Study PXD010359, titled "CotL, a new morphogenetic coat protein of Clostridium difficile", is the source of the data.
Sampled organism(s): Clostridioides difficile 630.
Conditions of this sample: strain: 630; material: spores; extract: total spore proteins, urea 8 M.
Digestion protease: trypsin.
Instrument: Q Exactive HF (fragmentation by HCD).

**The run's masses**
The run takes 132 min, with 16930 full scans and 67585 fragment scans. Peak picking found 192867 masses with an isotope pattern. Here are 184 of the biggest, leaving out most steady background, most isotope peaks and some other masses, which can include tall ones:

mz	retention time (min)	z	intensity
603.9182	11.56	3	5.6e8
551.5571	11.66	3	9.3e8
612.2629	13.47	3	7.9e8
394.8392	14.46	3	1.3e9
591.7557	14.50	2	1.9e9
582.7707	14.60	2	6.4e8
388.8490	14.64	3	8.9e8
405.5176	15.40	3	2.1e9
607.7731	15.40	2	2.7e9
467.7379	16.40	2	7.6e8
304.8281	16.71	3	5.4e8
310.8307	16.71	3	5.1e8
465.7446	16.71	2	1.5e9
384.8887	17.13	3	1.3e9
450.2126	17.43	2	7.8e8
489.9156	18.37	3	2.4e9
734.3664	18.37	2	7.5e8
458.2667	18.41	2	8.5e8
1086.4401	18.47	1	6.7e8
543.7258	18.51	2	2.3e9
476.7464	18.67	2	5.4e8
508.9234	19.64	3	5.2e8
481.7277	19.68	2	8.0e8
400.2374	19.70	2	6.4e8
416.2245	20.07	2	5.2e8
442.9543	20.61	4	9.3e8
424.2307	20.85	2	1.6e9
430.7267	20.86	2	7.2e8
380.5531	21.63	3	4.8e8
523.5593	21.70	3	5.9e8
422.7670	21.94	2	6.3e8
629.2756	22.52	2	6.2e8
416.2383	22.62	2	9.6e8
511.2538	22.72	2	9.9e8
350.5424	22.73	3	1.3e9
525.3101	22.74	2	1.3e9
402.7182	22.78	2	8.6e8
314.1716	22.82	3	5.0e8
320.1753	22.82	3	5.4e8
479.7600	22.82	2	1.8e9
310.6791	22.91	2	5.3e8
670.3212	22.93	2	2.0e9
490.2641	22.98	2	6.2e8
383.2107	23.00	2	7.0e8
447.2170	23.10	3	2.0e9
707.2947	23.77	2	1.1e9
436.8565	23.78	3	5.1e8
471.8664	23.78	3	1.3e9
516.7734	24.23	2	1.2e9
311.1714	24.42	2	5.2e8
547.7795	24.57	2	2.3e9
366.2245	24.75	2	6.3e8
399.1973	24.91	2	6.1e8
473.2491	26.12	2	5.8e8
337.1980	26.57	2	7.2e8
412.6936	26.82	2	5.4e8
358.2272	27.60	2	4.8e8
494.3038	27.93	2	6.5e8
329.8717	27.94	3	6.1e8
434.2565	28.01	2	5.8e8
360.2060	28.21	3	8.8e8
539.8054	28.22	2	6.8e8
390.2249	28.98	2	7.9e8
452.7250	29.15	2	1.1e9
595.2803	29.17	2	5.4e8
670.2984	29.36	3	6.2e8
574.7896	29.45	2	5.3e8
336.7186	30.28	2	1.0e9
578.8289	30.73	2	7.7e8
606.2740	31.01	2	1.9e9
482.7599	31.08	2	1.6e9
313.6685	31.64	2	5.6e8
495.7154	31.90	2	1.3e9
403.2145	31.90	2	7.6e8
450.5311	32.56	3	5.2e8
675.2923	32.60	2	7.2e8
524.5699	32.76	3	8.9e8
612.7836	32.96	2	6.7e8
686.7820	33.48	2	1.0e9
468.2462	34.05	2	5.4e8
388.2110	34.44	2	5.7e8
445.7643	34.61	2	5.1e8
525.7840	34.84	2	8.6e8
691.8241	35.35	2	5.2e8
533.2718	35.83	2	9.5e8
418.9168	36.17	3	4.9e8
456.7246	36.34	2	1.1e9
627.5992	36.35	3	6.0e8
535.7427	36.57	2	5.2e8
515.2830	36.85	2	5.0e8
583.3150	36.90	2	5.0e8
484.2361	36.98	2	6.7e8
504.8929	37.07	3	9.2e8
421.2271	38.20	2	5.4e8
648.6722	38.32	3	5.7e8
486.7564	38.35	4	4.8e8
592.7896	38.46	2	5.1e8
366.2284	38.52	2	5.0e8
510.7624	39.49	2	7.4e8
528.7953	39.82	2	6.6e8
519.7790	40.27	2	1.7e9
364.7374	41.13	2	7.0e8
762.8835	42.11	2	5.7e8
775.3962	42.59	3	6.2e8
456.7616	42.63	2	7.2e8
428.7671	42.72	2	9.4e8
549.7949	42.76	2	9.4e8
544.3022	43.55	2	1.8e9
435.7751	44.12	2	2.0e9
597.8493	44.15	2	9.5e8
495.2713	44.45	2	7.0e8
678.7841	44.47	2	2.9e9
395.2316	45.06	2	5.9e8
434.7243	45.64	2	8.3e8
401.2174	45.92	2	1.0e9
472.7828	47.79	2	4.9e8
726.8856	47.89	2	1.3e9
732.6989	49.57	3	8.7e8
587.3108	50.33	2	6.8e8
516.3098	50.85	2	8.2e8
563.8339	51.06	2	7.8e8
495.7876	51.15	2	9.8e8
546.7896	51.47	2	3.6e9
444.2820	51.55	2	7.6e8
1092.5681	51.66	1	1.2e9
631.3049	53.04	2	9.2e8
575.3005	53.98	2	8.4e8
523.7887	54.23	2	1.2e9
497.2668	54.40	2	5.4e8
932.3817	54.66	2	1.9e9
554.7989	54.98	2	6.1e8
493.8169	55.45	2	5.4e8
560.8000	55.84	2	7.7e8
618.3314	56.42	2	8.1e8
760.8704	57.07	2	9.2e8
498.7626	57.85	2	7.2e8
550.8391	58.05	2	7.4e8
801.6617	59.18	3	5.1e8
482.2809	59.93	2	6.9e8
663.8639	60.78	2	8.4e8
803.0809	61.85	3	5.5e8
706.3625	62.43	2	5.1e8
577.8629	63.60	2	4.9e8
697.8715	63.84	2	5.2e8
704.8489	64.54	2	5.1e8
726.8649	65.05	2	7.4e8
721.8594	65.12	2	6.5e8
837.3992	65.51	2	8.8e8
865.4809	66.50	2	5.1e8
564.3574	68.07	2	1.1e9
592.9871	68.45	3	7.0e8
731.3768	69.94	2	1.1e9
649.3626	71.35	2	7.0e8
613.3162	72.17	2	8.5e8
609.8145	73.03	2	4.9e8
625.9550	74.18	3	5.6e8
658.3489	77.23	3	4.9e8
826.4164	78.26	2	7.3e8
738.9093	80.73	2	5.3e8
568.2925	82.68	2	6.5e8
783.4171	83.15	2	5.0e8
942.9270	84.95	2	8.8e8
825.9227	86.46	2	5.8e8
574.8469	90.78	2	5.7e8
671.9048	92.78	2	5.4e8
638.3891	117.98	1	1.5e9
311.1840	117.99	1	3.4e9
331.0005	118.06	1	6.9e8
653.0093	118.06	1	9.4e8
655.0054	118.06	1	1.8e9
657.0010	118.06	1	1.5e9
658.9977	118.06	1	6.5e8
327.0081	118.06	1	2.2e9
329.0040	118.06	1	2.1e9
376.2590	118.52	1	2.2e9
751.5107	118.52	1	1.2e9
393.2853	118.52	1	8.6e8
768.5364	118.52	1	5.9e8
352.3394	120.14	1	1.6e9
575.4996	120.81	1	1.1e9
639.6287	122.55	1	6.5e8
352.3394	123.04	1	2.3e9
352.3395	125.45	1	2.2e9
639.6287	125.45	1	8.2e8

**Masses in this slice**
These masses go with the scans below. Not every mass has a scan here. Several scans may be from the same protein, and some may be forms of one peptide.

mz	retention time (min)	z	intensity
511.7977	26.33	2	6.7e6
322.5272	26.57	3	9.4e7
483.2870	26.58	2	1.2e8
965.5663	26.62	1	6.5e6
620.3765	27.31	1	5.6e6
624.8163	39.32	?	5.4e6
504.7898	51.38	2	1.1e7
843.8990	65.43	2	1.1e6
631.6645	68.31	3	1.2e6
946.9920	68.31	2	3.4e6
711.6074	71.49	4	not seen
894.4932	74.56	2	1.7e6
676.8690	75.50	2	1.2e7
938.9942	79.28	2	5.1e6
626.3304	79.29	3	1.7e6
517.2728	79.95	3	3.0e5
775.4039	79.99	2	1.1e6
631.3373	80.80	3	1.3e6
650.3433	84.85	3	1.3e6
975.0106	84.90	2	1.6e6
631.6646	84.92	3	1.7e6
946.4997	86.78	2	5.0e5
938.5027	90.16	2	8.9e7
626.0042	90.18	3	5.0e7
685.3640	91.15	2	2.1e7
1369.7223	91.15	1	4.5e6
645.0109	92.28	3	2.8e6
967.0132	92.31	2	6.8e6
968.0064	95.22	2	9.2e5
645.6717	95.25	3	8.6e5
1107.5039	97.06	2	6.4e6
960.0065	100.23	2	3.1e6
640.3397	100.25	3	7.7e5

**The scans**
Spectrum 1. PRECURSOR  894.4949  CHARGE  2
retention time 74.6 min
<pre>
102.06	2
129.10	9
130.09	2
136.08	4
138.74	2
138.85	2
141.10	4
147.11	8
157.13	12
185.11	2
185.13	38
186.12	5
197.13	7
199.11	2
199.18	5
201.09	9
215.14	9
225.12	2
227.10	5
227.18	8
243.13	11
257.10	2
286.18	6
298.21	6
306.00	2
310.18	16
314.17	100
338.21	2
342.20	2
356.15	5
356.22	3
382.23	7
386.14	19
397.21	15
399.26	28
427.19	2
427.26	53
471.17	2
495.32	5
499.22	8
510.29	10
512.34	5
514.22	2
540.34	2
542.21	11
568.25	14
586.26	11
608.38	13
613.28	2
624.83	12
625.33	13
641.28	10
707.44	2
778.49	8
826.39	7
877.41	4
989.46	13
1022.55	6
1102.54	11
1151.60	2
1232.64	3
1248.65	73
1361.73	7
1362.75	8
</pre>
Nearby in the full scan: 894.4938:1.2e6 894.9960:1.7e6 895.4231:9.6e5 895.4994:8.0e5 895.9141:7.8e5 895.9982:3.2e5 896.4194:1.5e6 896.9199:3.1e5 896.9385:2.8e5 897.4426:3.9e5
Best candidate: LAEIIPEEDAVK[+57.0215]YLK [70%]; something else [30%]
What each peak is: 102.06 [imm E]; 129.10 [y1-18]; 130.09 [y1-17]; 136.08 [imm Y]; 147.11 [y1]; 157.13 [a2]; 185.13 [b2]; 199.11 [int. PE-28]; 199.18 [int. II-28]; 201.09 [int. AE]; 215.14 [int. EI-28]; 225.12 [int. EI-18]; 227.10 [int. PE]; 227.18 [int. II]; 243.13 [int. EI]; 286.18 [a3]; 314.17 [b3]; 338.21 [int. EII-18]; 356.15 [int. PEE]; 356.22 [int. EII]; 399.26 [a4]; 427.26 [b4]; 512.34 [a5]; 540.34 [b5]; 542.21 [int. PEEDA]; 608.38 [y4]; 624.83 [y10^2+]; 625.33 [y10^2+ M+1]; 641.28 [int. PEEDAV]; 707.44 [y5]; 778.49 [y6]; 1022.55 [y8]; 1151.60 [y9]; 1248.65 [y10]; 1361.73 [y11]

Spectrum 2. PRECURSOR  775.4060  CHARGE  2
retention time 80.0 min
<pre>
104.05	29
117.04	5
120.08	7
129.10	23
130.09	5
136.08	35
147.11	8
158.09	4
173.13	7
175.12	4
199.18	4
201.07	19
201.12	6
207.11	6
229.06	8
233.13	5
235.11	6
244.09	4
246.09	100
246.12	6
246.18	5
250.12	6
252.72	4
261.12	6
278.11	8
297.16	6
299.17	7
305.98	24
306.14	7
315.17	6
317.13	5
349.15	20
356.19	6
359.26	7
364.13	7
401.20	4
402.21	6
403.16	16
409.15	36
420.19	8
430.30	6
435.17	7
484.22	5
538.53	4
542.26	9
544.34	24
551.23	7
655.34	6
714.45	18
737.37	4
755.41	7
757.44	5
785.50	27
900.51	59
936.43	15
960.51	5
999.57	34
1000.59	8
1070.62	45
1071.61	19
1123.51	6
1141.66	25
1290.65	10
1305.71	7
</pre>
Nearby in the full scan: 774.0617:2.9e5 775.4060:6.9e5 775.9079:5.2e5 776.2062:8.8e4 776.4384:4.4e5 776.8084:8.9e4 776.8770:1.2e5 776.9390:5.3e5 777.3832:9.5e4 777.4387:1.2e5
Best candidate: MNYAAVDAGINALVK [99%]
What each peak is: 104.05 [imm M]; 129.10 [y1-18]; 130.09 [y1-17]; 136.08 [imm Y]; 147.11 [y1]; 207.11 [int. YA-28]; 229.06 [b2-17]; 235.11 [int. YA]; 244.09 [int. DAG]; 246.09 [b2]; 246.18 [y2]; 250.12 [int. NY-28]; 278.11 [int. NY]; 299.17 [int. INA]; 306.14 [int. YAA]; 349.15 [int. NYA]; 356.19 [int. AGIN]; 359.26 [y3]; 409.15 [b3]; 420.19 [int. NYAA]; 430.30 [y4]; 544.34 [y5]; 551.23 [b5]; 714.45 [y7]; 785.50 [y8]; 900.51 [y9]; 999.57 [y10]; 1070.62 [y11]; 1141.66 [y12]

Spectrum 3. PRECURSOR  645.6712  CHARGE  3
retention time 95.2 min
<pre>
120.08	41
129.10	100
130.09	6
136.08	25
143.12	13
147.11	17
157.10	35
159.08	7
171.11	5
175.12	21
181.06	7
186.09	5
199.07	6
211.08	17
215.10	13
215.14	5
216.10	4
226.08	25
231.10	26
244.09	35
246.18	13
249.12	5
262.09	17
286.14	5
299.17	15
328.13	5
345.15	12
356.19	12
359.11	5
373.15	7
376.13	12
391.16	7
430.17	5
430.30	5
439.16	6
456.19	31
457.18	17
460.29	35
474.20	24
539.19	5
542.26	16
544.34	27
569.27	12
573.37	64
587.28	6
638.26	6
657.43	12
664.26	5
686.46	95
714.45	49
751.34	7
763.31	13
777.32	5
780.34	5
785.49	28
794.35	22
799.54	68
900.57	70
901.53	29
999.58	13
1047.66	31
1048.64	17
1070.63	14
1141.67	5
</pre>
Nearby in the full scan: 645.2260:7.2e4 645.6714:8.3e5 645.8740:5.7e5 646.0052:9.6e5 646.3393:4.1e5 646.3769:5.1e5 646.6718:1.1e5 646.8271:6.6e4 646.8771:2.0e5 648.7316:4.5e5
Relative to scan 2, the neutral mass is about 385.19 Da heavier. The peaks in common include that scan's y2, y4, y5, y7, y8, y10, y11 and y12. Moved by the same mass: that scan's b3 to 794.35 (b6 here).
Best candidate: [+43.0058]-IVNM[+15.9949]NYAAVDAGINALVK [85%]; something else [15%]
What each peak is: 129.10 [a1]; 130.09 [y1-17]; 136.08 [imm Y]; 147.11 [y1]; 157.10 [b1]; 244.09 [int. DAG]; 246.18 [y2]; 286.14 [int. AVD]; 299.17 [int. INA]; 356.19 [int. AGIN]; 376.13 [int. NM[+15.9949]N]; 430.30 [y4]; 539.19 [int. NM[+15.9949]NY]; 544.34 [y5]; 657.43 [y6]; 714.45 [y7]; 777.32 [b6-17]; 785.49 [y8]; 794.35 [b6]; 999.58 [y10]; 1070.63 [y11]; 1141.67 [y12]

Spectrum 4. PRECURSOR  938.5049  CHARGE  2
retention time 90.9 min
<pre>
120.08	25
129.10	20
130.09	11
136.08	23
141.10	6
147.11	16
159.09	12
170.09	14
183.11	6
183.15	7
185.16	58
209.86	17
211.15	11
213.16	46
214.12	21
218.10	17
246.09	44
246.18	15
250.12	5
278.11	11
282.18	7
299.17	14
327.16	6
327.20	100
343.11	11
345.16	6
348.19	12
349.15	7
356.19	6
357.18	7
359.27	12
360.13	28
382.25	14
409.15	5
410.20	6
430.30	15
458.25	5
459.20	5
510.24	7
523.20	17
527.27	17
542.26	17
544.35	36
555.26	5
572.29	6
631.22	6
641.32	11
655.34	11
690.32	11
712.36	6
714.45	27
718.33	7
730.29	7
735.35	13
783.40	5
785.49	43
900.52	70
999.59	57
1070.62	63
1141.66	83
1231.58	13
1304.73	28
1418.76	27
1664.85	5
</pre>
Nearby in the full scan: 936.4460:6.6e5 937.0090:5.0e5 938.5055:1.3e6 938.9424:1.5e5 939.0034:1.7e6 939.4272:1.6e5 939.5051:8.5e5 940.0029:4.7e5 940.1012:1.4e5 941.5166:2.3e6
Against scan 2, the neutral mass is about 326.20 Da heavier. Recurring here: scan 2's y4, y5, y7, y8, y9, y10, y11 and y12. Shifted by that mass: scan 2's b2 to 572.29 (b5 here), b3 to 735.35 (b6 here).
Best candidate: IVNMNYAAVDAGINALVK [99%]
What each peak is: 129.10 [y1-18]; 130.09 [y1-17]; 136.08 [imm Y]; 147.11 [y1]; 185.16 [a2]; 213.16 [b2]; 214.12 [int. VN]; 218.10 [int. NM-28]; 246.09 [int. NM]; 246.18 [y2]; 250.12 [int. NY-28]; 278.11 [int. NY]; 299.17 [int. INA]; 327.20 [b3]; 345.16 [int. VNM]; 349.15 [int. NYA]; 356.19 [int. AGIN]; 357.18 [int. AAVD]; 359.27 [y3]; 360.13 [int. NMN]; 409.15 [int. MNY]; 430.30 [y4]; 458.25 [b4]; 459.20 [int. VNMN]; 523.20 [int. NMNY]; 544.35 [y5]; 555.26 [b5-17]; 572.29 [b5]; 714.45 [y7]; 718.33 [b6-17]; 735.35 [b6]; 785.49 [y8]; 900.52 [y9]; 999.59 [y10]; 1070.62 [y11]; 1141.66 [y12]; 1304.73 [y13]; 1418.76 [y14]

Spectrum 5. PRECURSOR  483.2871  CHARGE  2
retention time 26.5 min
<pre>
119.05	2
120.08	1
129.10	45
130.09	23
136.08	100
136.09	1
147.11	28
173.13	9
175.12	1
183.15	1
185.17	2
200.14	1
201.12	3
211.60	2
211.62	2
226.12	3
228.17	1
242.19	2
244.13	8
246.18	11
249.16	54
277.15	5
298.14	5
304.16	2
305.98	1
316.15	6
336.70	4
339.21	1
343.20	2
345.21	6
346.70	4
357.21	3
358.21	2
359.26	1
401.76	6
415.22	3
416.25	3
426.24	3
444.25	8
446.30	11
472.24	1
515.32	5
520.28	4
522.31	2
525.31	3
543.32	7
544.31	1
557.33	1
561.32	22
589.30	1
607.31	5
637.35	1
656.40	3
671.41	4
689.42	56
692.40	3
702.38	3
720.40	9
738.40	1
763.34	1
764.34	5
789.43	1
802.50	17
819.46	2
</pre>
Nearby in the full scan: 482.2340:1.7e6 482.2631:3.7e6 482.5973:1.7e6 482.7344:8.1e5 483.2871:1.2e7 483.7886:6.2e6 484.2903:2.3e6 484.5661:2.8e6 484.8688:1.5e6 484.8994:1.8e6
Best candidate: YLKDSIVK [99%]
What each peak is: 129.10 [y1-18]; 130.09 [y1-17]; 136.08 [imm Y]; 147.11 [y1]; 173.13 [int. SI-28]; 201.12 [int. SI]; 228.17 [y2-18]; 242.19 [int. LK]; 244.13 [int. KD]; 246.18 [y2]; 249.16 [a2]; 277.15 [b2]; 298.14 [int. DSI-18]; 304.16 [b5^2+]; 316.15 [int. DSI]; 336.70 [y6-17^2+]; 345.21 [y6^2+]; 357.21 [int. LKD]; 359.26 [y3]; 401.76 [y7^2+]; 415.22 [int. DSIV]; 444.25 [int. LKDS]; 446.30 [y4]; 520.28 [b4]; 543.32 [y5-18]; 561.32 [y5]; 589.30 [b5-18]; 607.31 [b5]; 671.41 [y6-18]; 689.42 [y6]; 692.40 [a6]; 702.38 [b6-18]; 720.40 [b6]; 802.50 [y7]; 819.46 [b7]

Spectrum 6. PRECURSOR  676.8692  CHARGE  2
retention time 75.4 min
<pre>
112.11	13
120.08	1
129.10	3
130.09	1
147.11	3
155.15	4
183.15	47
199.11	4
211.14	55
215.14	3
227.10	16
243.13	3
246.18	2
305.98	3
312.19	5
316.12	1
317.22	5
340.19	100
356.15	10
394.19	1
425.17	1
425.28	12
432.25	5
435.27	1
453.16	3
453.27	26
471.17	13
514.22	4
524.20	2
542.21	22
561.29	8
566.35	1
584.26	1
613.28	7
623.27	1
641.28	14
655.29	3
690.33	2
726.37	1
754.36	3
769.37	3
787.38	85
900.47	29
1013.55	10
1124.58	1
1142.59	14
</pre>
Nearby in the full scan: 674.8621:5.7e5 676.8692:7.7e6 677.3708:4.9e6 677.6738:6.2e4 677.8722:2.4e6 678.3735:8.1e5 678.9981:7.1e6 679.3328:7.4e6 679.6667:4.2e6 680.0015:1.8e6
Best candidate: [+26.0157]-LAEIIPEEDAVK [80%]; something else [20%]
What each peak is: 112.11 [a1]; 129.10 [y1-18]; 130.09 [y1-17]; 147.11 [y1]; 183.15 [a2]; 199.11 [int. PE-28]; 211.14 [b2]; 215.14 [int. EI-28]; 227.10 [int. PE]; 243.13 [int. EI]; 246.18 [y2]; 312.19 [a3]; 316.12 [int. EDA]; 317.22 [y3]; 340.19 [b3]; 356.15 [int. PEE]; 394.19 [y7^2+]; 425.28 [a4]; 432.25 [y4]; 435.27 [b4-18]; 453.27 [b4]; 471.17 [int. PEED]; 542.21 [int. PEEDA]; 561.29 [y5]; 566.35 [b5]; 641.28 [int. PEEDAV]; 690.33 [y6]; 769.37 [y7-18]; 787.38 [y7]; 900.47 [y8]; 1013.55 [y9]; 1124.58 [y10-18]; 1142.59 [y10]

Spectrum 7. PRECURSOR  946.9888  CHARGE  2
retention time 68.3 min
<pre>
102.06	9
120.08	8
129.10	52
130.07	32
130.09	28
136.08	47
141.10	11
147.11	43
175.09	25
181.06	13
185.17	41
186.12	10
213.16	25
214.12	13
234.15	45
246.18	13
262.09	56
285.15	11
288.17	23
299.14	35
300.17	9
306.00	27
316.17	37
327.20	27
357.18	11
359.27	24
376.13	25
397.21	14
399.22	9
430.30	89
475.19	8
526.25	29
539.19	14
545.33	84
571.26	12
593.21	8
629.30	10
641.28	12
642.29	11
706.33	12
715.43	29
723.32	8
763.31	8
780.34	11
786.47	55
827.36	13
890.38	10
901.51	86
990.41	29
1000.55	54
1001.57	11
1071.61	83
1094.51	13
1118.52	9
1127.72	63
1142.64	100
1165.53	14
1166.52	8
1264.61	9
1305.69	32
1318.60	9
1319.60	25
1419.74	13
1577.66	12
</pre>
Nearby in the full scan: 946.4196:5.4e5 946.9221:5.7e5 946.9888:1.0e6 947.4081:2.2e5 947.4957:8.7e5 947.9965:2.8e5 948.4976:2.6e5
Relative to scan 4, this peptide measures about 16.97 Da heavier. Shared peaks include that scan's b2, b3, y1, y2, y3 and y4.
Best candidate: IVNM[+15.9949]NYAAVDAGIN[+0.9840]ALVK [99%]
What each peak is: 129.10 [y1-18]; 130.09 [y1-17]; 136.08 [imm Y]; 147.11 [y1]; 185.17 [a2]; 186.12 [int. VN-28]; 213.16 [b2]; 214.12 [int. VN]; 246.18 [y2]; 262.09 [int. NM[+15.9949]]; 327.20 [b3]; 357.18 [int. AAVD]; 359.27 [y3]; 376.13 [int. NM[+15.9949]N]; 399.22 [int. N[+0.9840]ALV]; 430.30 [y4]; 539.19 [int. NM[+15.9949]NY]; 545.33 [y5]; 571.26 [b5-17]; 715.43 [y7]; 786.47 [y8]; 901.51 [y9]; 1071.61 [y11]; 1142.64 [y12]; 1419.74 [y14]

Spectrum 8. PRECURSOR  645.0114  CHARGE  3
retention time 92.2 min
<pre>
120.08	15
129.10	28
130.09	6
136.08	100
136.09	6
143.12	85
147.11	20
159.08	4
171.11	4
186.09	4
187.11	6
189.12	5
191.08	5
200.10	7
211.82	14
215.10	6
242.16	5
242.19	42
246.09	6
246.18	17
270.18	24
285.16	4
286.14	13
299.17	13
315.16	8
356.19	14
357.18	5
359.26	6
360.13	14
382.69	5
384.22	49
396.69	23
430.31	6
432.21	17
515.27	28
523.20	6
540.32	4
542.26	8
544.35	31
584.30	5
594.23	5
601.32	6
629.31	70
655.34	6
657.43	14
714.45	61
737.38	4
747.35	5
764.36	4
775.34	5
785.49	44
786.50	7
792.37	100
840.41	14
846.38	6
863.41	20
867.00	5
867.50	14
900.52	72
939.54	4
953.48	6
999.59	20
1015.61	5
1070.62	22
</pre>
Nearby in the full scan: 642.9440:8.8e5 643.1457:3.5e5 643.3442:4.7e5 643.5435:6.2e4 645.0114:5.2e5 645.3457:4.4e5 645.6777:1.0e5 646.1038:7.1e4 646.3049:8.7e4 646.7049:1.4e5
Compared with scan 4, the neutral mass is about 57.02 Da heavier. Recurring here: scan 4's y3, y4, y5, y7, y8, y9, y10 and y11. Shifted by that mass: that scan's b2 to 270.18, b3 to 384.22, b4 to 515.27, b5 to 629.31, b6 to 792.37.
Best candidate: [+57.0215]-IVNMNYAAVDAGINALVK [90%]
What each peak is: 129.10 [y1-18]; 130.09 [y1-17]; 136.08 [imm Y]; 143.12 [a1]; 147.11 [y1]; 171.11 [b1]; 186.09 [int. NA]; 187.11 [int. VD-28]; 215.10 [int. VD]; 242.19 [a2]; 246.09 [int. NM]; 246.18 [y2]; 270.18 [b2]; 285.16 [int. GIN]; 286.14 [int. AVD]; 299.17 [int. INA]; 356.19 [int. AGIN]; 357.18 [int. AAVD]; 359.26 [y3]; 360.13 [int. NMN]; 384.22 [b3]; 430.31 [y4]; 515.27 [b4]; 523.20 [int. NMNY]; 544.35 [y5]; 629.31 [b5]; 657.43 [y6]; 714.45 [y7]; 785.49 [y8]; 792.37 [b6]; 846.38 [b7-17]; 863.41 [b7]; 900.52 [y9]; 999.59 [y10]; 1070.62 [y11]

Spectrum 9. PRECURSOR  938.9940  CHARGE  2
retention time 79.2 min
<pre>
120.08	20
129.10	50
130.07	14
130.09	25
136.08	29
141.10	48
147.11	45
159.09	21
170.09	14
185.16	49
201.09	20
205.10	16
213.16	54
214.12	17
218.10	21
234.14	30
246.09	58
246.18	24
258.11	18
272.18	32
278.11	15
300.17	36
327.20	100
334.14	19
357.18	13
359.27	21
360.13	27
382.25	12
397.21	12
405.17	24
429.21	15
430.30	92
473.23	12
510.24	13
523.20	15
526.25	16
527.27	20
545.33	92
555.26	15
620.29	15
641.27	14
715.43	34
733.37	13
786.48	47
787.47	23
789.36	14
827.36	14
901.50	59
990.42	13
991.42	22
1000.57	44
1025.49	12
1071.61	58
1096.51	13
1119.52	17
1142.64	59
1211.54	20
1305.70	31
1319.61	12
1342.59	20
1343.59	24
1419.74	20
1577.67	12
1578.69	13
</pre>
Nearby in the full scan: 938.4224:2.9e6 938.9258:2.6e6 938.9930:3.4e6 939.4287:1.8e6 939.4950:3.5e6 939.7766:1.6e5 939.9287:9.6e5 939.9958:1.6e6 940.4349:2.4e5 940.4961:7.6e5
Relative to scan 4, this peptide measures about 0.98 Da heavier. Shared peaks include that scan's b2, b3, y1, y2, y3 and y4. Moved by the same mass: that scan's y5 to 545.33, y7 to 715.43, y8 to 786.48, y9 to 901.50, y10 to 1000.57.
Best candidate: IVNMNYAAVDAGIN[+0.9840]ALVK [99%]
What each peak is: 129.10 [y1-18]; 130.09 [y1-17]; 136.08 [imm Y]; 147.11 [y1]; 185.16 [a2]; 213.16 [b2]; 214.12 [int. VN]; 218.10 [int. NM-28]; 246.09 [int. NM]; 246.18 [y2]; 278.11 [int. NY]; 327.20 [b3]; 357.18 [int. AAVD]; 359.27 [y3]; 360.13 [int. NMN]; 430.30 [y4]; 523.20 [int. NMNY]; 545.33 [y5]; 555.26 [b5-17]; 715.43 [y7]; 786.48 [y8]; 789.36 [b7-17]; 901.50 [y9]; 1000.57 [y10]; 1071.61 [y11]; 1142.64 [y12]; 1305.70 [y13]; 1419.74 [y14]

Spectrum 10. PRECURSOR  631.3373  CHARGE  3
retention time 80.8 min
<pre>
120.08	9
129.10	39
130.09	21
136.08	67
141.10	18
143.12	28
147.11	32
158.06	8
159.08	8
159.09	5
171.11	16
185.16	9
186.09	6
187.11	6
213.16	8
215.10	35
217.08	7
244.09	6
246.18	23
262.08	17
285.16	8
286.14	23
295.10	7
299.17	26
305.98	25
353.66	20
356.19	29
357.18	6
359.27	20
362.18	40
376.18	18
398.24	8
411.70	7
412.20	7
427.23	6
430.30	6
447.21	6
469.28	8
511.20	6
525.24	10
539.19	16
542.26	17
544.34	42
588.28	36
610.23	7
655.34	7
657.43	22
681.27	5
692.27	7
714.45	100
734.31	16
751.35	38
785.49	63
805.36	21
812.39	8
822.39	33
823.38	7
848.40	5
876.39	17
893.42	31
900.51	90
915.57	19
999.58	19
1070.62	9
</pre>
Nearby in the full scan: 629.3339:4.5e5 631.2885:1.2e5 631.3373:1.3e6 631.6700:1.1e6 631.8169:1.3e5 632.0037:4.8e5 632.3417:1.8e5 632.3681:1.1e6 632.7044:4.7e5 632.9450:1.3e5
Against scan 7, this peptide measures about 0.97 Da lighter. The peaks in common include scan 7's b2, y1, y2, y3 and y4. Moved by the same mass: scan 7's y5 to 544.34, y7 to 714.45, y8 to 785.49, y9 to 900.51, y11 to 1070.62.
Best candidate: IVNM[+15.9949]NYAAVDAGINALVK [99%]
What each peak is: 129.10 [y1-18]; 130.09 [y1-17]; 136.08 [imm Y]; 143.12 [int. AV-28]; 147.11 [y1]; 171.11 [int. AV]; 185.16 [a2]; 186.09 [int. NA]; 187.11 [int. VD-28]; 213.16 [b2]; 215.10 [int. VD]; 244.09 [int. DAG]; 246.18 [y2]; 262.08 [int. NM[+15.9949]]; 285.16 [int. GIN]; 286.14 [int. AVD]; 299.17 [int. INA]; 356.19 [int. AGIN]; 357.18 [int. AAVD]; 359.27 [y3]; 398.24 [int. NALV]; 430.30 [y4]; 539.19 [int. NM[+15.9949]NY]; 544.34 [y5]; 588.28 [b5]; 657.43 [y6]; 714.45 [y7]; 734.31 [b6-17]; 751.35 [b6]; 785.49 [y8]; 805.36 [b7-17]; 822.39 [b7]; 876.39 [b8-17]; 893.42 [b8]; 900.51 [y9]; 999.58 [y10]; 1070.62 [y11]

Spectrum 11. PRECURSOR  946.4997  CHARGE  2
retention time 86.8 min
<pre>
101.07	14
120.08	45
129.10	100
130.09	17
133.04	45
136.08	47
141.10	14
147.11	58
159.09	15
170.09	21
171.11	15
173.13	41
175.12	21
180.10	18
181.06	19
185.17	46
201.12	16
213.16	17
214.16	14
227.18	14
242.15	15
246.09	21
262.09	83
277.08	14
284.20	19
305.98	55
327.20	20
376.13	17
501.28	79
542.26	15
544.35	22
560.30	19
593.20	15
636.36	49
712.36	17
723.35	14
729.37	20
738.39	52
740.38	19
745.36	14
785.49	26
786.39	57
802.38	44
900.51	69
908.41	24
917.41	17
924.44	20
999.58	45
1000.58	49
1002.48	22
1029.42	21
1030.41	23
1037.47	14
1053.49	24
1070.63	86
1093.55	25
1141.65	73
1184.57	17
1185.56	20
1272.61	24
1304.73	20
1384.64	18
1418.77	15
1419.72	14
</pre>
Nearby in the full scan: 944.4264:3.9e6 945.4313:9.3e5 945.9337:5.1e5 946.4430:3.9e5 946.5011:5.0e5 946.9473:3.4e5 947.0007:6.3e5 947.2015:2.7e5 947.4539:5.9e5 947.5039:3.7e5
Same neutral mass as scan 10, at another charge, but 6 min later. The peaks in common include that scan's b2, y1, y5, y8, y9, y10 and y11.
Best candidate: IVNM[+15.9949]NYAAVDAGINALVK [99%]
What each peak is: 129.10 [y1-18]; 130.09 [y1-17]; 136.08 [imm Y]; 147.11 [y1]; 185.17 [a2]; 213.16 [b2]; 284.20 [int. ALV]; 327.20 [b3]; 544.35 [y5]; 785.49 [y8]; 900.51 [y9]; 999.58 [y10]; 1000.58 [y10 M+1]; 1070.63 [y11]; 1141.65 [y12]; 1304.73 [y13]; 1418.77 [y14]

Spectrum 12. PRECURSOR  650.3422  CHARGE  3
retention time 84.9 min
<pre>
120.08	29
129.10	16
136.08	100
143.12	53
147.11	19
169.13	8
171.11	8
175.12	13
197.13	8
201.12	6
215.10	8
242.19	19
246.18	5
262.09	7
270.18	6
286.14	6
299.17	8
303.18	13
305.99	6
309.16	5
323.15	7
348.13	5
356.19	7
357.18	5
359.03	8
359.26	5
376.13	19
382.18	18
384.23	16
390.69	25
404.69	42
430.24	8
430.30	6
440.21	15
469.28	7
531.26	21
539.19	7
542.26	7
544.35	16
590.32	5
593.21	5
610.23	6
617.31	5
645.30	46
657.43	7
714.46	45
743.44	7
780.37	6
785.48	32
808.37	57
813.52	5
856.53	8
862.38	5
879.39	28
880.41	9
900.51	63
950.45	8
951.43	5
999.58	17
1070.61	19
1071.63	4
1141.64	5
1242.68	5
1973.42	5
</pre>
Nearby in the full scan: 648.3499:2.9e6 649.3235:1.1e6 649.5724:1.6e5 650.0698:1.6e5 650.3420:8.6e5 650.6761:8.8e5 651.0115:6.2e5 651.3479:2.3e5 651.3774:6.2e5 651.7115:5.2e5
Compared with scan 10, the neutral mass is about 57.01 Da heavier. The peaks in common include scan 10's y4, y5, y6, y7, y8, y9, y10 and y11. Moved by the same mass: scan 10's b2 to 270.18, b5 to 645.30, b6 to 808.37, b7 to 879.39, b8 to 950.45.
Best candidate: [+57.0215]-IVNM[+15.9949]NYAAVDAGINALVK [85%]; something else [15%]
What each peak is: 129.10 [y1-18]; 136.08 [imm Y]; 143.12 [a1]; 147.11 [y1]; 171.11 [b1]; 215.10 [int. VD]; 242.19 [a2]; 246.18 [y2]; 262.09 [int. NM[+15.9949]]; 270.18 [b2]; 286.14 [int. AVD]; 299.17 [int. INA]; 356.19 [int. AGIN]; 359.26 [y3]; 376.13 [int. NM[+15.9949]N]; 384.23 [b3]; 430.30 [y4]; 531.26 [b4]; 539.19 [int. NM[+15.9949]NY]; 544.35 [y5]; 617.31 [a5]; 645.30 [b5]; 657.43 [y6]; 714.46 [y7]; 780.37 [a6]; 785.48 [y8]; 808.37 [b6]; 862.38 [b7-17]; 879.39 [b7]; 900.51 [y9]; 950.45 [b8]; 999.58 [y10]; 1070.61 [y11]; 1141.64 [y12]

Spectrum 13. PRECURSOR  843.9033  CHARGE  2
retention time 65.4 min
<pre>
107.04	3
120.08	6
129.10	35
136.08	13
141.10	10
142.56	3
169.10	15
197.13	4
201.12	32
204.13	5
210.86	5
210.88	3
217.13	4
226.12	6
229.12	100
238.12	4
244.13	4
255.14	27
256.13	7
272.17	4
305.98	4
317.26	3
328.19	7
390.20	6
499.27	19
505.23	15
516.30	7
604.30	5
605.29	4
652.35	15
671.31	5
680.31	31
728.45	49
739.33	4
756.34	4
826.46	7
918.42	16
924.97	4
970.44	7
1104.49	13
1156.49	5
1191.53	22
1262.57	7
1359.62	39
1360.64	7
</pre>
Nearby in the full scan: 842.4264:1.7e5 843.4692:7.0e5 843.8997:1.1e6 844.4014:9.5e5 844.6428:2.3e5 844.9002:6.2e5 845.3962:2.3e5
Best candidate: VEVPASWENAVDADK[+57.0215] [55%]; VEVPASWENAVDAD[+57.0215]K [20%]; something else [25%]
The peaks do not settle the modification site.
What each peak is (best match): 141.10 [int. PA-28]; 169.10 [int. PA]; 197.13 [int. VP]; 201.12 [a2]; 204.13 [y1]; 229.12 [b2]; 238.12 [int. PAS-18]; 256.13 [int. PAS]; 328.19 [b3]; 390.20 [y3]; 505.23 [y4]; 604.30 [y5]; 671.31 [y12-18^2+]; 680.31 [y12^2+]; 918.42 [y8]; 1104.49 [y9]; 1191.53 [y10]; 1262.57 [y11]; 1359.62 [y12]

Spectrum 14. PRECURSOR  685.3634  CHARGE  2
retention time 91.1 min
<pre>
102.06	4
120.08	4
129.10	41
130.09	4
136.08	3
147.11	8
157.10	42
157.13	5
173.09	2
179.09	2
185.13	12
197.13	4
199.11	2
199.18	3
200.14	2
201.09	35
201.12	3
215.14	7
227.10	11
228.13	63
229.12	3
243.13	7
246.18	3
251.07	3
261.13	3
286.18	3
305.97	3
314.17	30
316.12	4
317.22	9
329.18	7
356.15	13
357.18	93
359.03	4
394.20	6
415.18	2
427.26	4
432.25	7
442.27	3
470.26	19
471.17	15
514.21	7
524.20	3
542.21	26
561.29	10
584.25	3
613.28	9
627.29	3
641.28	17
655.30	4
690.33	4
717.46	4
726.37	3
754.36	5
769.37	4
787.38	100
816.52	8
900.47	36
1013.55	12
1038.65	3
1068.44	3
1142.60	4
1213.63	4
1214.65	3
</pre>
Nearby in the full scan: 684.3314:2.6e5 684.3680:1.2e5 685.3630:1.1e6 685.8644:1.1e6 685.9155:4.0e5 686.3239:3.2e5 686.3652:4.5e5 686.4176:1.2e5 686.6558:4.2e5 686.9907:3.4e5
Best candidate: [+43.0058]-LAEIIPEEDAVK [90%]
What each peak is: 102.06 [imm E]; 129.10 [a1]; 130.09 [y1-17]; 147.11 [y1]; 157.10 [b1]; 173.09 [int. AE-28]; 199.11 [int. PE-28]; 200.14 [a2]; 201.09 [int. AE]; 215.14 [int. EI-28]; 227.10 [int. PE]; 228.13 [b2]; 243.13 [int. EI]; 246.18 [y2]; 314.17 [int. AEI]; 316.12 [int. EDA]; 317.22 [y3]; 329.18 [a3]; 356.15 [int. PEE]; 357.18 [b3]; 394.20 [y7^2+]; 427.26 [int. AEII]; 432.25 [y4]; 442.27 [a4]; 470.26 [b4]; 471.17 [int. PEED]; 542.21 [int. PEEDA]; 561.29 [y5]; 641.28 [int. PEEDAV]; 690.33 [y6]; 769.37 [y7-18]; 787.38 [y7]; 900.47 [y8]; 1013.55 [y9]; 1142.60 [y10]; 1213.63 [y11]

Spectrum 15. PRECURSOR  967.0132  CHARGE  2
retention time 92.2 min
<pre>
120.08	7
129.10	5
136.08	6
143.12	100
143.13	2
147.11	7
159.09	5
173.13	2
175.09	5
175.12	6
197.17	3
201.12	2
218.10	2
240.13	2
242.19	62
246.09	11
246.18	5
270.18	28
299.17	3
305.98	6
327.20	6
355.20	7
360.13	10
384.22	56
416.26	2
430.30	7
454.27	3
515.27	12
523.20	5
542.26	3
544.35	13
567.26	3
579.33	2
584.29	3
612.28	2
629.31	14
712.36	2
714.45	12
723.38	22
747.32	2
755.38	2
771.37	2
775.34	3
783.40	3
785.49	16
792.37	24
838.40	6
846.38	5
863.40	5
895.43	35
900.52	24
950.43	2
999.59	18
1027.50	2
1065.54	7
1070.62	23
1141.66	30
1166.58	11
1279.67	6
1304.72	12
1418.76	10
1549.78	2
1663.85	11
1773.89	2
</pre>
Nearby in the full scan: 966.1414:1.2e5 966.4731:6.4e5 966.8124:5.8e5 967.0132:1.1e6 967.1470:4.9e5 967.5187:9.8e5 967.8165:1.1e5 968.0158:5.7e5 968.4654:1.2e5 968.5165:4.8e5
Same neutral mass as scan 8, at another charge and at about the same time. Recurring here: scan 8's y2, y4, y5, y7, y8, y9, y10 and y11.
Best candidate: [+57.0215]-IVNMNYAAVDAGINALVK [70%]; something else [30%]
What each peak is: 129.10 [y1-18]; 136.08 [imm Y]; 143.12 [a1]; 147.11 [y1]; 218.10 [int. NM-28]; 242.19 [a2]; 246.09 [int. NM]; 246.18 [y2]; 270.18 [b2]; 299.17 [int. INA]; 360.13 [int. NMN]; 384.22 [b3]; 430.30 [y4]; 515.27 [b4]; 523.20 [int. NMNY]; 544.35 [y5]; 612.28 [b5-17]; 629.31 [b5]; 714.45 [y7]; 775.34 [b6-17]; 785.49 [y8]; 792.37 [b6]; 846.38 [b7-17]; 863.40 [b7]; 900.52 [y9]; 999.59 [y10]; 1070.62 [y11]; 1141.66 [y12]; 1304.72 [y13]; 1418.76 [y14]; 1663.85 [y16]

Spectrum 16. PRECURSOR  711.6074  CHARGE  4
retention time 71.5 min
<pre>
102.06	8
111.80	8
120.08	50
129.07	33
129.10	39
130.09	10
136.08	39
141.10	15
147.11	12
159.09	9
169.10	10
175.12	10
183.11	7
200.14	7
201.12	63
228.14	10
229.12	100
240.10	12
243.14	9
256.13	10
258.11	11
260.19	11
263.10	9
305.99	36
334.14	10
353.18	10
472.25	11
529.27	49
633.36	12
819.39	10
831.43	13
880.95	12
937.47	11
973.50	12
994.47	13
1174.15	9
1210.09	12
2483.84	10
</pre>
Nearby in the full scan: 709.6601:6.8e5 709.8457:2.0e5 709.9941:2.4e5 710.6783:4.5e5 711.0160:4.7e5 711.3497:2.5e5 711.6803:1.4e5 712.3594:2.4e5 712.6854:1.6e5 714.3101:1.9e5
Best candidate: VEVPASWENAVDADKGEVK[+57.0215]EPEFIK [15%]; VEVPASWENAVDADK[+57.0215]GEVKEPEFIK [15%]; something else [70%]
The peaks do not settle the modification site.
What each peak is (best match): 102.06 [imm E]; 120.08 [imm F]; 129.10 [y1-18]; 130.09 [y1-17]; 141.10 [int. PA-28]; 147.11 [y1]; 159.09 [imm W]; 169.10 [int. PA]; 201.12 [a2]; 229.12 [b2]; 256.13 [int. PAS]; 260.19 [y2]; 633.36 [y5]; 831.43 [y14^2+]; 880.95 [y15^2+]; 973.50 [y17^2+]; 994.47 [b9-18]; 1210.09 [y21^2+]

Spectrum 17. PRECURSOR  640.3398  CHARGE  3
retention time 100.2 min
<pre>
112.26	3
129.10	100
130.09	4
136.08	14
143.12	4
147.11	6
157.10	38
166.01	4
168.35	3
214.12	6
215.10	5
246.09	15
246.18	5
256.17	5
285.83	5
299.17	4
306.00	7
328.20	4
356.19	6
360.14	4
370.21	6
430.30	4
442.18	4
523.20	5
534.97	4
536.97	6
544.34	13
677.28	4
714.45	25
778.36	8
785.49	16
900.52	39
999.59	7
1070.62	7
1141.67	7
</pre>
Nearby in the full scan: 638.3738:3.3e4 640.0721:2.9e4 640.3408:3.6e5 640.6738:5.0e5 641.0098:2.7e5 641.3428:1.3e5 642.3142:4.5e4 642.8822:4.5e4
Against scan 8, the neutral mass is about 14.01 Da lighter. Recurring here: that scan's y2, y4, y5, y7, y8, y9, y10 and y11. Moved by the same mass: that scan's b1 to 157.10, b2 to 256.17, b3 to 370.21, b6 to 778.36.
Best candidate: [+43.0058]-IVNMNYAAVDAGINALVK [85%]; something else [15%]
What each peak is: 129.10 [a1]; 130.09 [y1-17]; 136.08 [imm Y]; 147.11 [y1]; 157.10 [b1]; 214.12 [int. VN]; 215.10 [int. VD]; 246.09 [int. NM]; 246.18 [y2]; 256.17 [b2]; 299.17 [int. INA]; 356.19 [int. AGIN]; 360.14 [int. NMN]; 370.21 [b3]; 430.30 [y4]; 523.20 [int. NMNY]; 544.34 [y5]; 714.45 [y7]; 778.36 [b6]; 785.49 [y8]; 900.52 [y9]; 999.59 [y10]; 1070.62 [y11]; 1141.67 [y12]

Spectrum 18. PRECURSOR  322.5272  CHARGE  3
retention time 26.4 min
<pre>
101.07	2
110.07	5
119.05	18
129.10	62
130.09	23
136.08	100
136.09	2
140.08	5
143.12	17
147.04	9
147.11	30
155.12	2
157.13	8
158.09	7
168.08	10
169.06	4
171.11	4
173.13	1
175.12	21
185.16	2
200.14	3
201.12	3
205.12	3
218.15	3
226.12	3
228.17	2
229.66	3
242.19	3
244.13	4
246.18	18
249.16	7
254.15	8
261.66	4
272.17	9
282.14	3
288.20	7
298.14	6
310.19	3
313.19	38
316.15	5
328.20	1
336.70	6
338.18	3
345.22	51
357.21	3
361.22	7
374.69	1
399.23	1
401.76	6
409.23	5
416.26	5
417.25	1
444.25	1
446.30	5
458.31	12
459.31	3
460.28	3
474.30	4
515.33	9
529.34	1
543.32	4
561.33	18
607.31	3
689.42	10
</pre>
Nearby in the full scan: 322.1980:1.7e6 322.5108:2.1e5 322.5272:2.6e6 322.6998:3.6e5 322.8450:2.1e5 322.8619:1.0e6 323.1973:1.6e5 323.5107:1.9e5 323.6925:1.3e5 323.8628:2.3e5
The same neutral mass as scan 5, at another charge and at about the same time. Recurring here: scan 5's b5, y1, y2, y4, y5, y6 and y7^2+.
Best candidate: YLKDSIVK [99%]
What each peak is: 129.10 [y1-18]; 130.09 [y1-17]; 136.08 [imm Y]; 147.11 [y1]; 228.17 [y2-18]; 246.18 [y2]; 249.16 [a2]; 298.14 [int. DSI-18]; 316.15 [int. DSI]; 336.70 [y6-17^2+]; 357.21 [int. LKD]; 401.76 [y7^2+]; 444.25 [int. LKDS]; 446.30 [y4]; 543.32 [y5-18]; 561.33 [y5]; 607.31 [b5]; 689.42 [y6]

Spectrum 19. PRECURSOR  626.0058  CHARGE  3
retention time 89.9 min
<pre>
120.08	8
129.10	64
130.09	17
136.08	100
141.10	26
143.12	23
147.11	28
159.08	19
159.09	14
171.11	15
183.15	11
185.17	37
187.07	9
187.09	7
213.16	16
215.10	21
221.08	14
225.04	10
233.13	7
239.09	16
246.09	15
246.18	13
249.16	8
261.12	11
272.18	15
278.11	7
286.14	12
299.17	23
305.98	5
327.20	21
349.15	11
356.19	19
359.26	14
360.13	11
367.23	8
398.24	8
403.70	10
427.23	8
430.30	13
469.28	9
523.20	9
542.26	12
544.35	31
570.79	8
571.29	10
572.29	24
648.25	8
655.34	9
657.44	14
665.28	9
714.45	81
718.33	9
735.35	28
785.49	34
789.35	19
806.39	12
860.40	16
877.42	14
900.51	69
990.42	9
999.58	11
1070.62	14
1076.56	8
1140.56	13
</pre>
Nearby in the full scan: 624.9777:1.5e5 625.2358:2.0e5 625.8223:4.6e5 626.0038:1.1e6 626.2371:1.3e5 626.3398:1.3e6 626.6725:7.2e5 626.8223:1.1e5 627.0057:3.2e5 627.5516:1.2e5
Same neutral mass as scan 4, at another charge. The peaks in common include scan 4's y3, y4, y5, y7, y8, y9, y10 and y11.
Best candidate: IVNMNYAAVDAGINALVK [99%]
What each peak is: 129.10 [y1-18]; 130.09 [y1-17]; 136.08 [imm Y]; 143.12 [int. AV-28]; 147.11 [y1]; 159.08 [int. DA-28]; 171.11 [int. AV]; 185.17 [a2]; 187.07 [int. DA]; 213.16 [b2]; 215.10 [int. VD]; 246.09 [int. NM]; 246.18 [y2]; 278.11 [int. NY]; 286.14 [int. AVD]; 299.17 [int. INA]; 327.20 [b3]; 349.15 [int. NYA]; 356.19 [int. AGIN]; 359.26 [y3]; 360.13 [int. NMN]; 398.24 [int. NALV]; 430.30 [y4]; 523.20 [int. NMNY]; 544.35 [y5]; 572.29 [b5]; 714.45 [y7]; 718.33 [b6-17]; 735.35 [b6]; 785.49 [y8]; 789.35 [b7-17]; 806.39 [b7]; 860.40 [b8-17]; 877.42 [b8]; 900.51 [y9]; 999.58 [y10]; 1070.62 [y11]

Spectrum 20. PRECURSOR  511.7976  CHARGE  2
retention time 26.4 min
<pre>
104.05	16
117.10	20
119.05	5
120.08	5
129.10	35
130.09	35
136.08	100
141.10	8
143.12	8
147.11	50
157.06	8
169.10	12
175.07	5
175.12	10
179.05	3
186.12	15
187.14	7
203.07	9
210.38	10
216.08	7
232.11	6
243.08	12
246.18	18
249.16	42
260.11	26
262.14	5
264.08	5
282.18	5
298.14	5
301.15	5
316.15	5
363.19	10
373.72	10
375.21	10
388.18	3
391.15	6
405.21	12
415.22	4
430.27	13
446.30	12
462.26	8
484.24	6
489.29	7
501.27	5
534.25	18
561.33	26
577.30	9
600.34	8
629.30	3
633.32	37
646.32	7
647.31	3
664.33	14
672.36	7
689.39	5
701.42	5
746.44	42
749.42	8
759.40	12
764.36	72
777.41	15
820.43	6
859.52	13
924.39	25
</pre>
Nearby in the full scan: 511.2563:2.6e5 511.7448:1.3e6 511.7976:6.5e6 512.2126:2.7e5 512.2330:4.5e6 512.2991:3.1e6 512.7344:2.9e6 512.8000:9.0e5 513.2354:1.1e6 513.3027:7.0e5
Against scan 18, the neutral mass is about 57.02 Da heavier. Recurring here: that scan's y1, y2, y4 and y5. Shifted by that mass, divided by the ion's charge: scan 18's b5 to 664.33, y6 to 746.44, y7^2+ to 430.27.
Best candidate: YLK[+57.0215]DSIVK [75%]; something else [25%]
What each peak is: 129.10 [y1-18]; 130.09 [y1-17]; 136.08 [imm Y]; 147.11 [y1]; 175.07 [int. DS-28]; 203.07 [int. DS]; 246.18 [y2]; 249.16 [a2]; 298.14 [int. DSI-18]; 301.15 [int. K[+57.0215]D]; 316.15 [int. DSI]; 373.72 [y6^2+]; 388.18 [int. K[+57.0215]DS]; 415.22 [int. DSIV]; 430.27 [y7^2+]; 446.30 [y4]; 501.27 [int. LK[+57.0215]DS]; 561.33 [y5]; 577.30 [b4]; 646.32 [b5-18]; 647.31 [b5-17]; 664.33 [b5]; 746.44 [y6]; 749.42 [a6]; 759.40 [b6-18]; 777.41 [b6]; 859.52 [y7]

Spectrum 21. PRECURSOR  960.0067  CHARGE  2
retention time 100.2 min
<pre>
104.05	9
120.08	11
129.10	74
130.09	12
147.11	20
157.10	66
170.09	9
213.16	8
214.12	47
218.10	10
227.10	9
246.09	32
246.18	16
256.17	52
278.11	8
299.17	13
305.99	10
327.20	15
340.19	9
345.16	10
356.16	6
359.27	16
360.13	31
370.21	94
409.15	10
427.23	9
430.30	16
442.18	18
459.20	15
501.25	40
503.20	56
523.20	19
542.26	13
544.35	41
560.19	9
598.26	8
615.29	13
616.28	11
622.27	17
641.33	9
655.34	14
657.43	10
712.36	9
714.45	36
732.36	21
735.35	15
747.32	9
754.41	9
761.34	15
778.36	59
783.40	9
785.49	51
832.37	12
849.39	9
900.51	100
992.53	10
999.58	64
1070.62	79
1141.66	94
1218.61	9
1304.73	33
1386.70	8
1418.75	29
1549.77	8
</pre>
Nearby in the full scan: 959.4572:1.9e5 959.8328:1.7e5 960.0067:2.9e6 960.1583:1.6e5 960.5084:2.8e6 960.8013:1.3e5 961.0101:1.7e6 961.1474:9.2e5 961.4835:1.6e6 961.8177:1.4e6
Same neutral mass as scan 17, in a different charge state and at about the same time. Shared peaks include that scan's y4, y5, y7, y8, y9, y10, y11 and y12.
Best candidate: [+43.0058]-IVNMNYAAVDAGINALVK [90%]
What each peak is: 104.05 [imm M]; 129.10 [a1]; 130.09 [y1-17]; 147.11 [y1]; 157.10 [b1]; 213.16 [int. LV]; 214.12 [int. VN]; 218.10 [int. NM-28]; 246.09 [int. NM]; 246.18 [y2]; 256.17 [b2]; 278.11 [int. NY]; 299.17 [int. INA]; 345.16 [int. VNM]; 359.27 [y3]; 360.13 [int. NMN]; 370.21 [b3]; 409.15 [int. MNY]; 430.30 [y4]; 459.20 [int. VNMN]; 501.25 [b4]; 523.20 [int. NMNY]; 544.35 [y5]; 598.26 [b5-17]; 615.29 [b5]; 657.43 [y6]; 714.45 [y7]; 778.36 [b6]; 785.49 [y8]; 832.37 [b7-17]; 849.39 [b7]; 900.51 [y9]; 999.58 [y10]; 1070.62 [y11]; 1141.66 [y12]; 1304.73 [y13]; 1418.75 [y14]

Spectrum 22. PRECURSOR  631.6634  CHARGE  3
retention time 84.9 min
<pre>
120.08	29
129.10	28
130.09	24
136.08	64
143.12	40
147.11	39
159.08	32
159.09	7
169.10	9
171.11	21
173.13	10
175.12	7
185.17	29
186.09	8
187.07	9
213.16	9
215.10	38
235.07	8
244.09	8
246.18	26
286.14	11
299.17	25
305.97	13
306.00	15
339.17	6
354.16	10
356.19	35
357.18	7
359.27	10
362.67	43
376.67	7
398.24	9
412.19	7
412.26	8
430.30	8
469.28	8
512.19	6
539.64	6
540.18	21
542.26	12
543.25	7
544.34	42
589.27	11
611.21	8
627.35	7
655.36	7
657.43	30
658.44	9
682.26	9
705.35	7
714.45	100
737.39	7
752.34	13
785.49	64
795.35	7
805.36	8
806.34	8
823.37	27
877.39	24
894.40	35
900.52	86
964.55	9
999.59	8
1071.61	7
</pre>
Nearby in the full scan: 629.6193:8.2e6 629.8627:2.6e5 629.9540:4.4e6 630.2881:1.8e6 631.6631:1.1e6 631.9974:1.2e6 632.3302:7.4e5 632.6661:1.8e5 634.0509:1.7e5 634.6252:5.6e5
Same neutral mass as scan 7, in a different charge state, but 17 min later. A modification may sit on another residue here, which would move the fragments between the two sites. The peaks in common include that scan's b2, y1, y2, y3 and y4.
Best candidate: IVN[+0.9840]M[+15.9949]NYAAVDAGINALVK [50%]; IVNM[+15.9949]N[+0.9840]YAAVDAGINALVK [45%]
The peaks do not settle the modification site.
What each peak is (best match): 129.10 [y1-18]; 130.09 [y1-17]; 136.08 [imm Y]; 143.12 [int. AV-28]; 147.11 [y1]; 159.08 [int. DA-28]; 171.11 [int. AV]; 185.17 [a2]; 186.09 [int. NA]; 187.07 [int. DA]; 213.16 [b2]; 215.10 [int. VN[+0.9840]]; 244.09 [int. DAG]; 246.18 [y2]; 286.14 [int. AVD]; 299.17 [int. INA]; 356.19 [int. AGIN]; 357.18 [int. AAVD]; 359.27 [y3]; 398.24 [int. NALV]; 430.30 [y4]; 544.34 [y5]; 589.27 [b5]; 657.43 [y6]; 714.45 [y7]; 752.34 [b6]; 785.49 [y8]; 805.36 [b7-18]; 806.34 [b7-17]; 823.37 [b7]; 894.40 [b8]; 900.52 [y9]; 999.59 [y10]

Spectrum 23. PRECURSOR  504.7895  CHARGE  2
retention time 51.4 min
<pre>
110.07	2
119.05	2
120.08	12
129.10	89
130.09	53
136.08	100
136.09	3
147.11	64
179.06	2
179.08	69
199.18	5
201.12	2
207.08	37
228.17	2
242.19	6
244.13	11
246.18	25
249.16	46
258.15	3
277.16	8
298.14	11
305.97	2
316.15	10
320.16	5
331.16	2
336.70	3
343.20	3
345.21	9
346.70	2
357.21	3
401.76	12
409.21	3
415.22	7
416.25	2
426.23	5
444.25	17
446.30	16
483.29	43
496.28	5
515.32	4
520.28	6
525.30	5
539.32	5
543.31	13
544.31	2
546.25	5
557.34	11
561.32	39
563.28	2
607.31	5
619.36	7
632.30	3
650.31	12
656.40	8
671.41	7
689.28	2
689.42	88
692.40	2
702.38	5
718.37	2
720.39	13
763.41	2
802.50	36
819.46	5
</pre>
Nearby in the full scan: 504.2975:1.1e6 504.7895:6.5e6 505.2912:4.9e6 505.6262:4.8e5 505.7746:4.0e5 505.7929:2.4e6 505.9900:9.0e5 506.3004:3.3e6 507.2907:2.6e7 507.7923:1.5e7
Relative to scan 18, this peptide measures about 43.00 Da heavier. Recurring here: scan 18's y1, y2, y4, y5, y6 and y7^2+. Shifted by that mass: that scan's b5 to 650.31.
Best candidate: [+43.0058]-YLKDSIVK [90%]
What each peak is: 129.10 [y1-18]; 130.09 [y1-17]; 136.08 [imm Y]; 147.11 [y1]; 179.08 [a1]; 201.12 [int. SI]; 207.08 [b1]; 228.17 [y2-18]; 242.19 [int. LK]; 244.13 [int. KD]; 246.18 [y2]; 298.14 [int. DSI-18]; 316.15 [int. DSI]; 320.16 [b2]; 331.16 [int. KDS]; 336.70 [y6-17^2+]; 345.21 [y6^2+]; 357.21 [int. LKD]; 401.76 [y7^2+]; 415.22 [int. DSIV]; 444.25 [int. LKDS]; 446.30 [y4]; 496.28 [parent-17^2+]; 543.31 [y5-18]; 546.25 [b4-17]; 561.32 [y5]; 563.28 [b4]; 632.30 [b5-18]; 650.31 [b5]; 671.41 [y6-18]; 689.42 [y6]; 763.41 [b6]; 802.50 [y7]

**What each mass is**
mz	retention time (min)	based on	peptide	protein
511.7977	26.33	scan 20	YLK[+57.0215]DSIVK (uncertain)	pfo, if the peptide is right
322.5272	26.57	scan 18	YLKDSIVK	pfo
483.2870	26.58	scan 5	YLKDSIVK	pfo
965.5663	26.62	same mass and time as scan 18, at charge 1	YLKDSIVK	pfo
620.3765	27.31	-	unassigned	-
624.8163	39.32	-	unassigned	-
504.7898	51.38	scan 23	[+43.0058]-YLKDSIVK	pfo
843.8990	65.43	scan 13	VEVPASWENAVDADK[+57.0215] (uncertain)	pfo, if the peptide is right
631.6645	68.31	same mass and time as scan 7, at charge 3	IVNM[+15.9949]NYAAVDAGIN[+0.9840]ALVK	pfo
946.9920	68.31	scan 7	IVNM[+15.9949]NYAAVDAGIN[+0.9840]ALVK	pfo
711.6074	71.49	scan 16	VEVPASWENAVDADKGEVK[+57.0215]EPEFIK (only a guess)	pfo, if the peptide is right
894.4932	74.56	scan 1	LAEIIPEEDAVK[+57.0215]YLK (uncertain)	pfo, if the peptide is right
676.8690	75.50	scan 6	[+26.0157]-LAEIIPEEDAVK (uncertain)	pfo, if the peptide is right
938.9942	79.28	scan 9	IVNMNYAAVDAGIN[+0.9840]ALVK	pfo
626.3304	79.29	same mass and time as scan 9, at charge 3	IVNMNYAAVDAGIN[+0.9840]ALVK	pfo
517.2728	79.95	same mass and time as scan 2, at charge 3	MNYAAVDAGINALVK	pfo
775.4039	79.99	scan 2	MNYAAVDAGINALVK	pfo
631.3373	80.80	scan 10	IVNM[+15.9949]NYAAVDAGINALVK	pfo
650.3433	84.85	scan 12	[+57.0215]-IVNM[+15.9949]NYAAVDAGINALVK	pfo
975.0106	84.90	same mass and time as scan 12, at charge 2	[+57.0215]-IVNM[+15.9949]NYAAVDAGINALVK	pfo
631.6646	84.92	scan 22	IVN[+0.9840]M[+15.9949]NYAAVDAGINALVK (site uncertain)	pfo
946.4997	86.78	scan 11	IVNM[+15.9949]NYAAVDAGINALVK	pfo
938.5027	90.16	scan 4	IVNMNYAAVDAGINALVK	pfo
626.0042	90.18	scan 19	IVNMNYAAVDAGINALVK	pfo
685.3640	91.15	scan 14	[+43.0058]-LAEIIPEEDAVK	pfo
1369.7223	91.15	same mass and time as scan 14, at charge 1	[+43.0058]-LAEIIPEEDAVK	pfo
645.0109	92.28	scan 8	[+57.0215]-IVNMNYAAVDAGINALVK	pfo
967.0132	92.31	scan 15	[+57.0215]-IVNMNYAAVDAGINALVK (uncertain)	pfo, if the peptide is right
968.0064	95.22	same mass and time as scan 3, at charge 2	[+43.0058]-IVNM[+15.9949]NYAAVDAGINALVK	pfo
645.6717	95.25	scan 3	[+43.0058]-IVNM[+15.9949]NYAAVDAGINALVK	pfo
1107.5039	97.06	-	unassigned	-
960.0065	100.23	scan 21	[+43.0058]-IVNMNYAAVDAGINALVK	pfo
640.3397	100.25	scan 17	[+43.0058]-IVNMNYAAVDAGINALVK	pfo

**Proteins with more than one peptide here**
- Scans 2, 3, 4, 5, 7, 8, 9, 10, 11, 12, 14, 17, 18, 19, 21, 22 and 23: 4 peptides of Pyruvate:ferredoxin oxidoreductase (pfo, Q183B6). These scans cover residues 568-587 and 596-613 of its 1179 residues. Scans 1, 6, 13, 15, 16 and 20 may belong here too.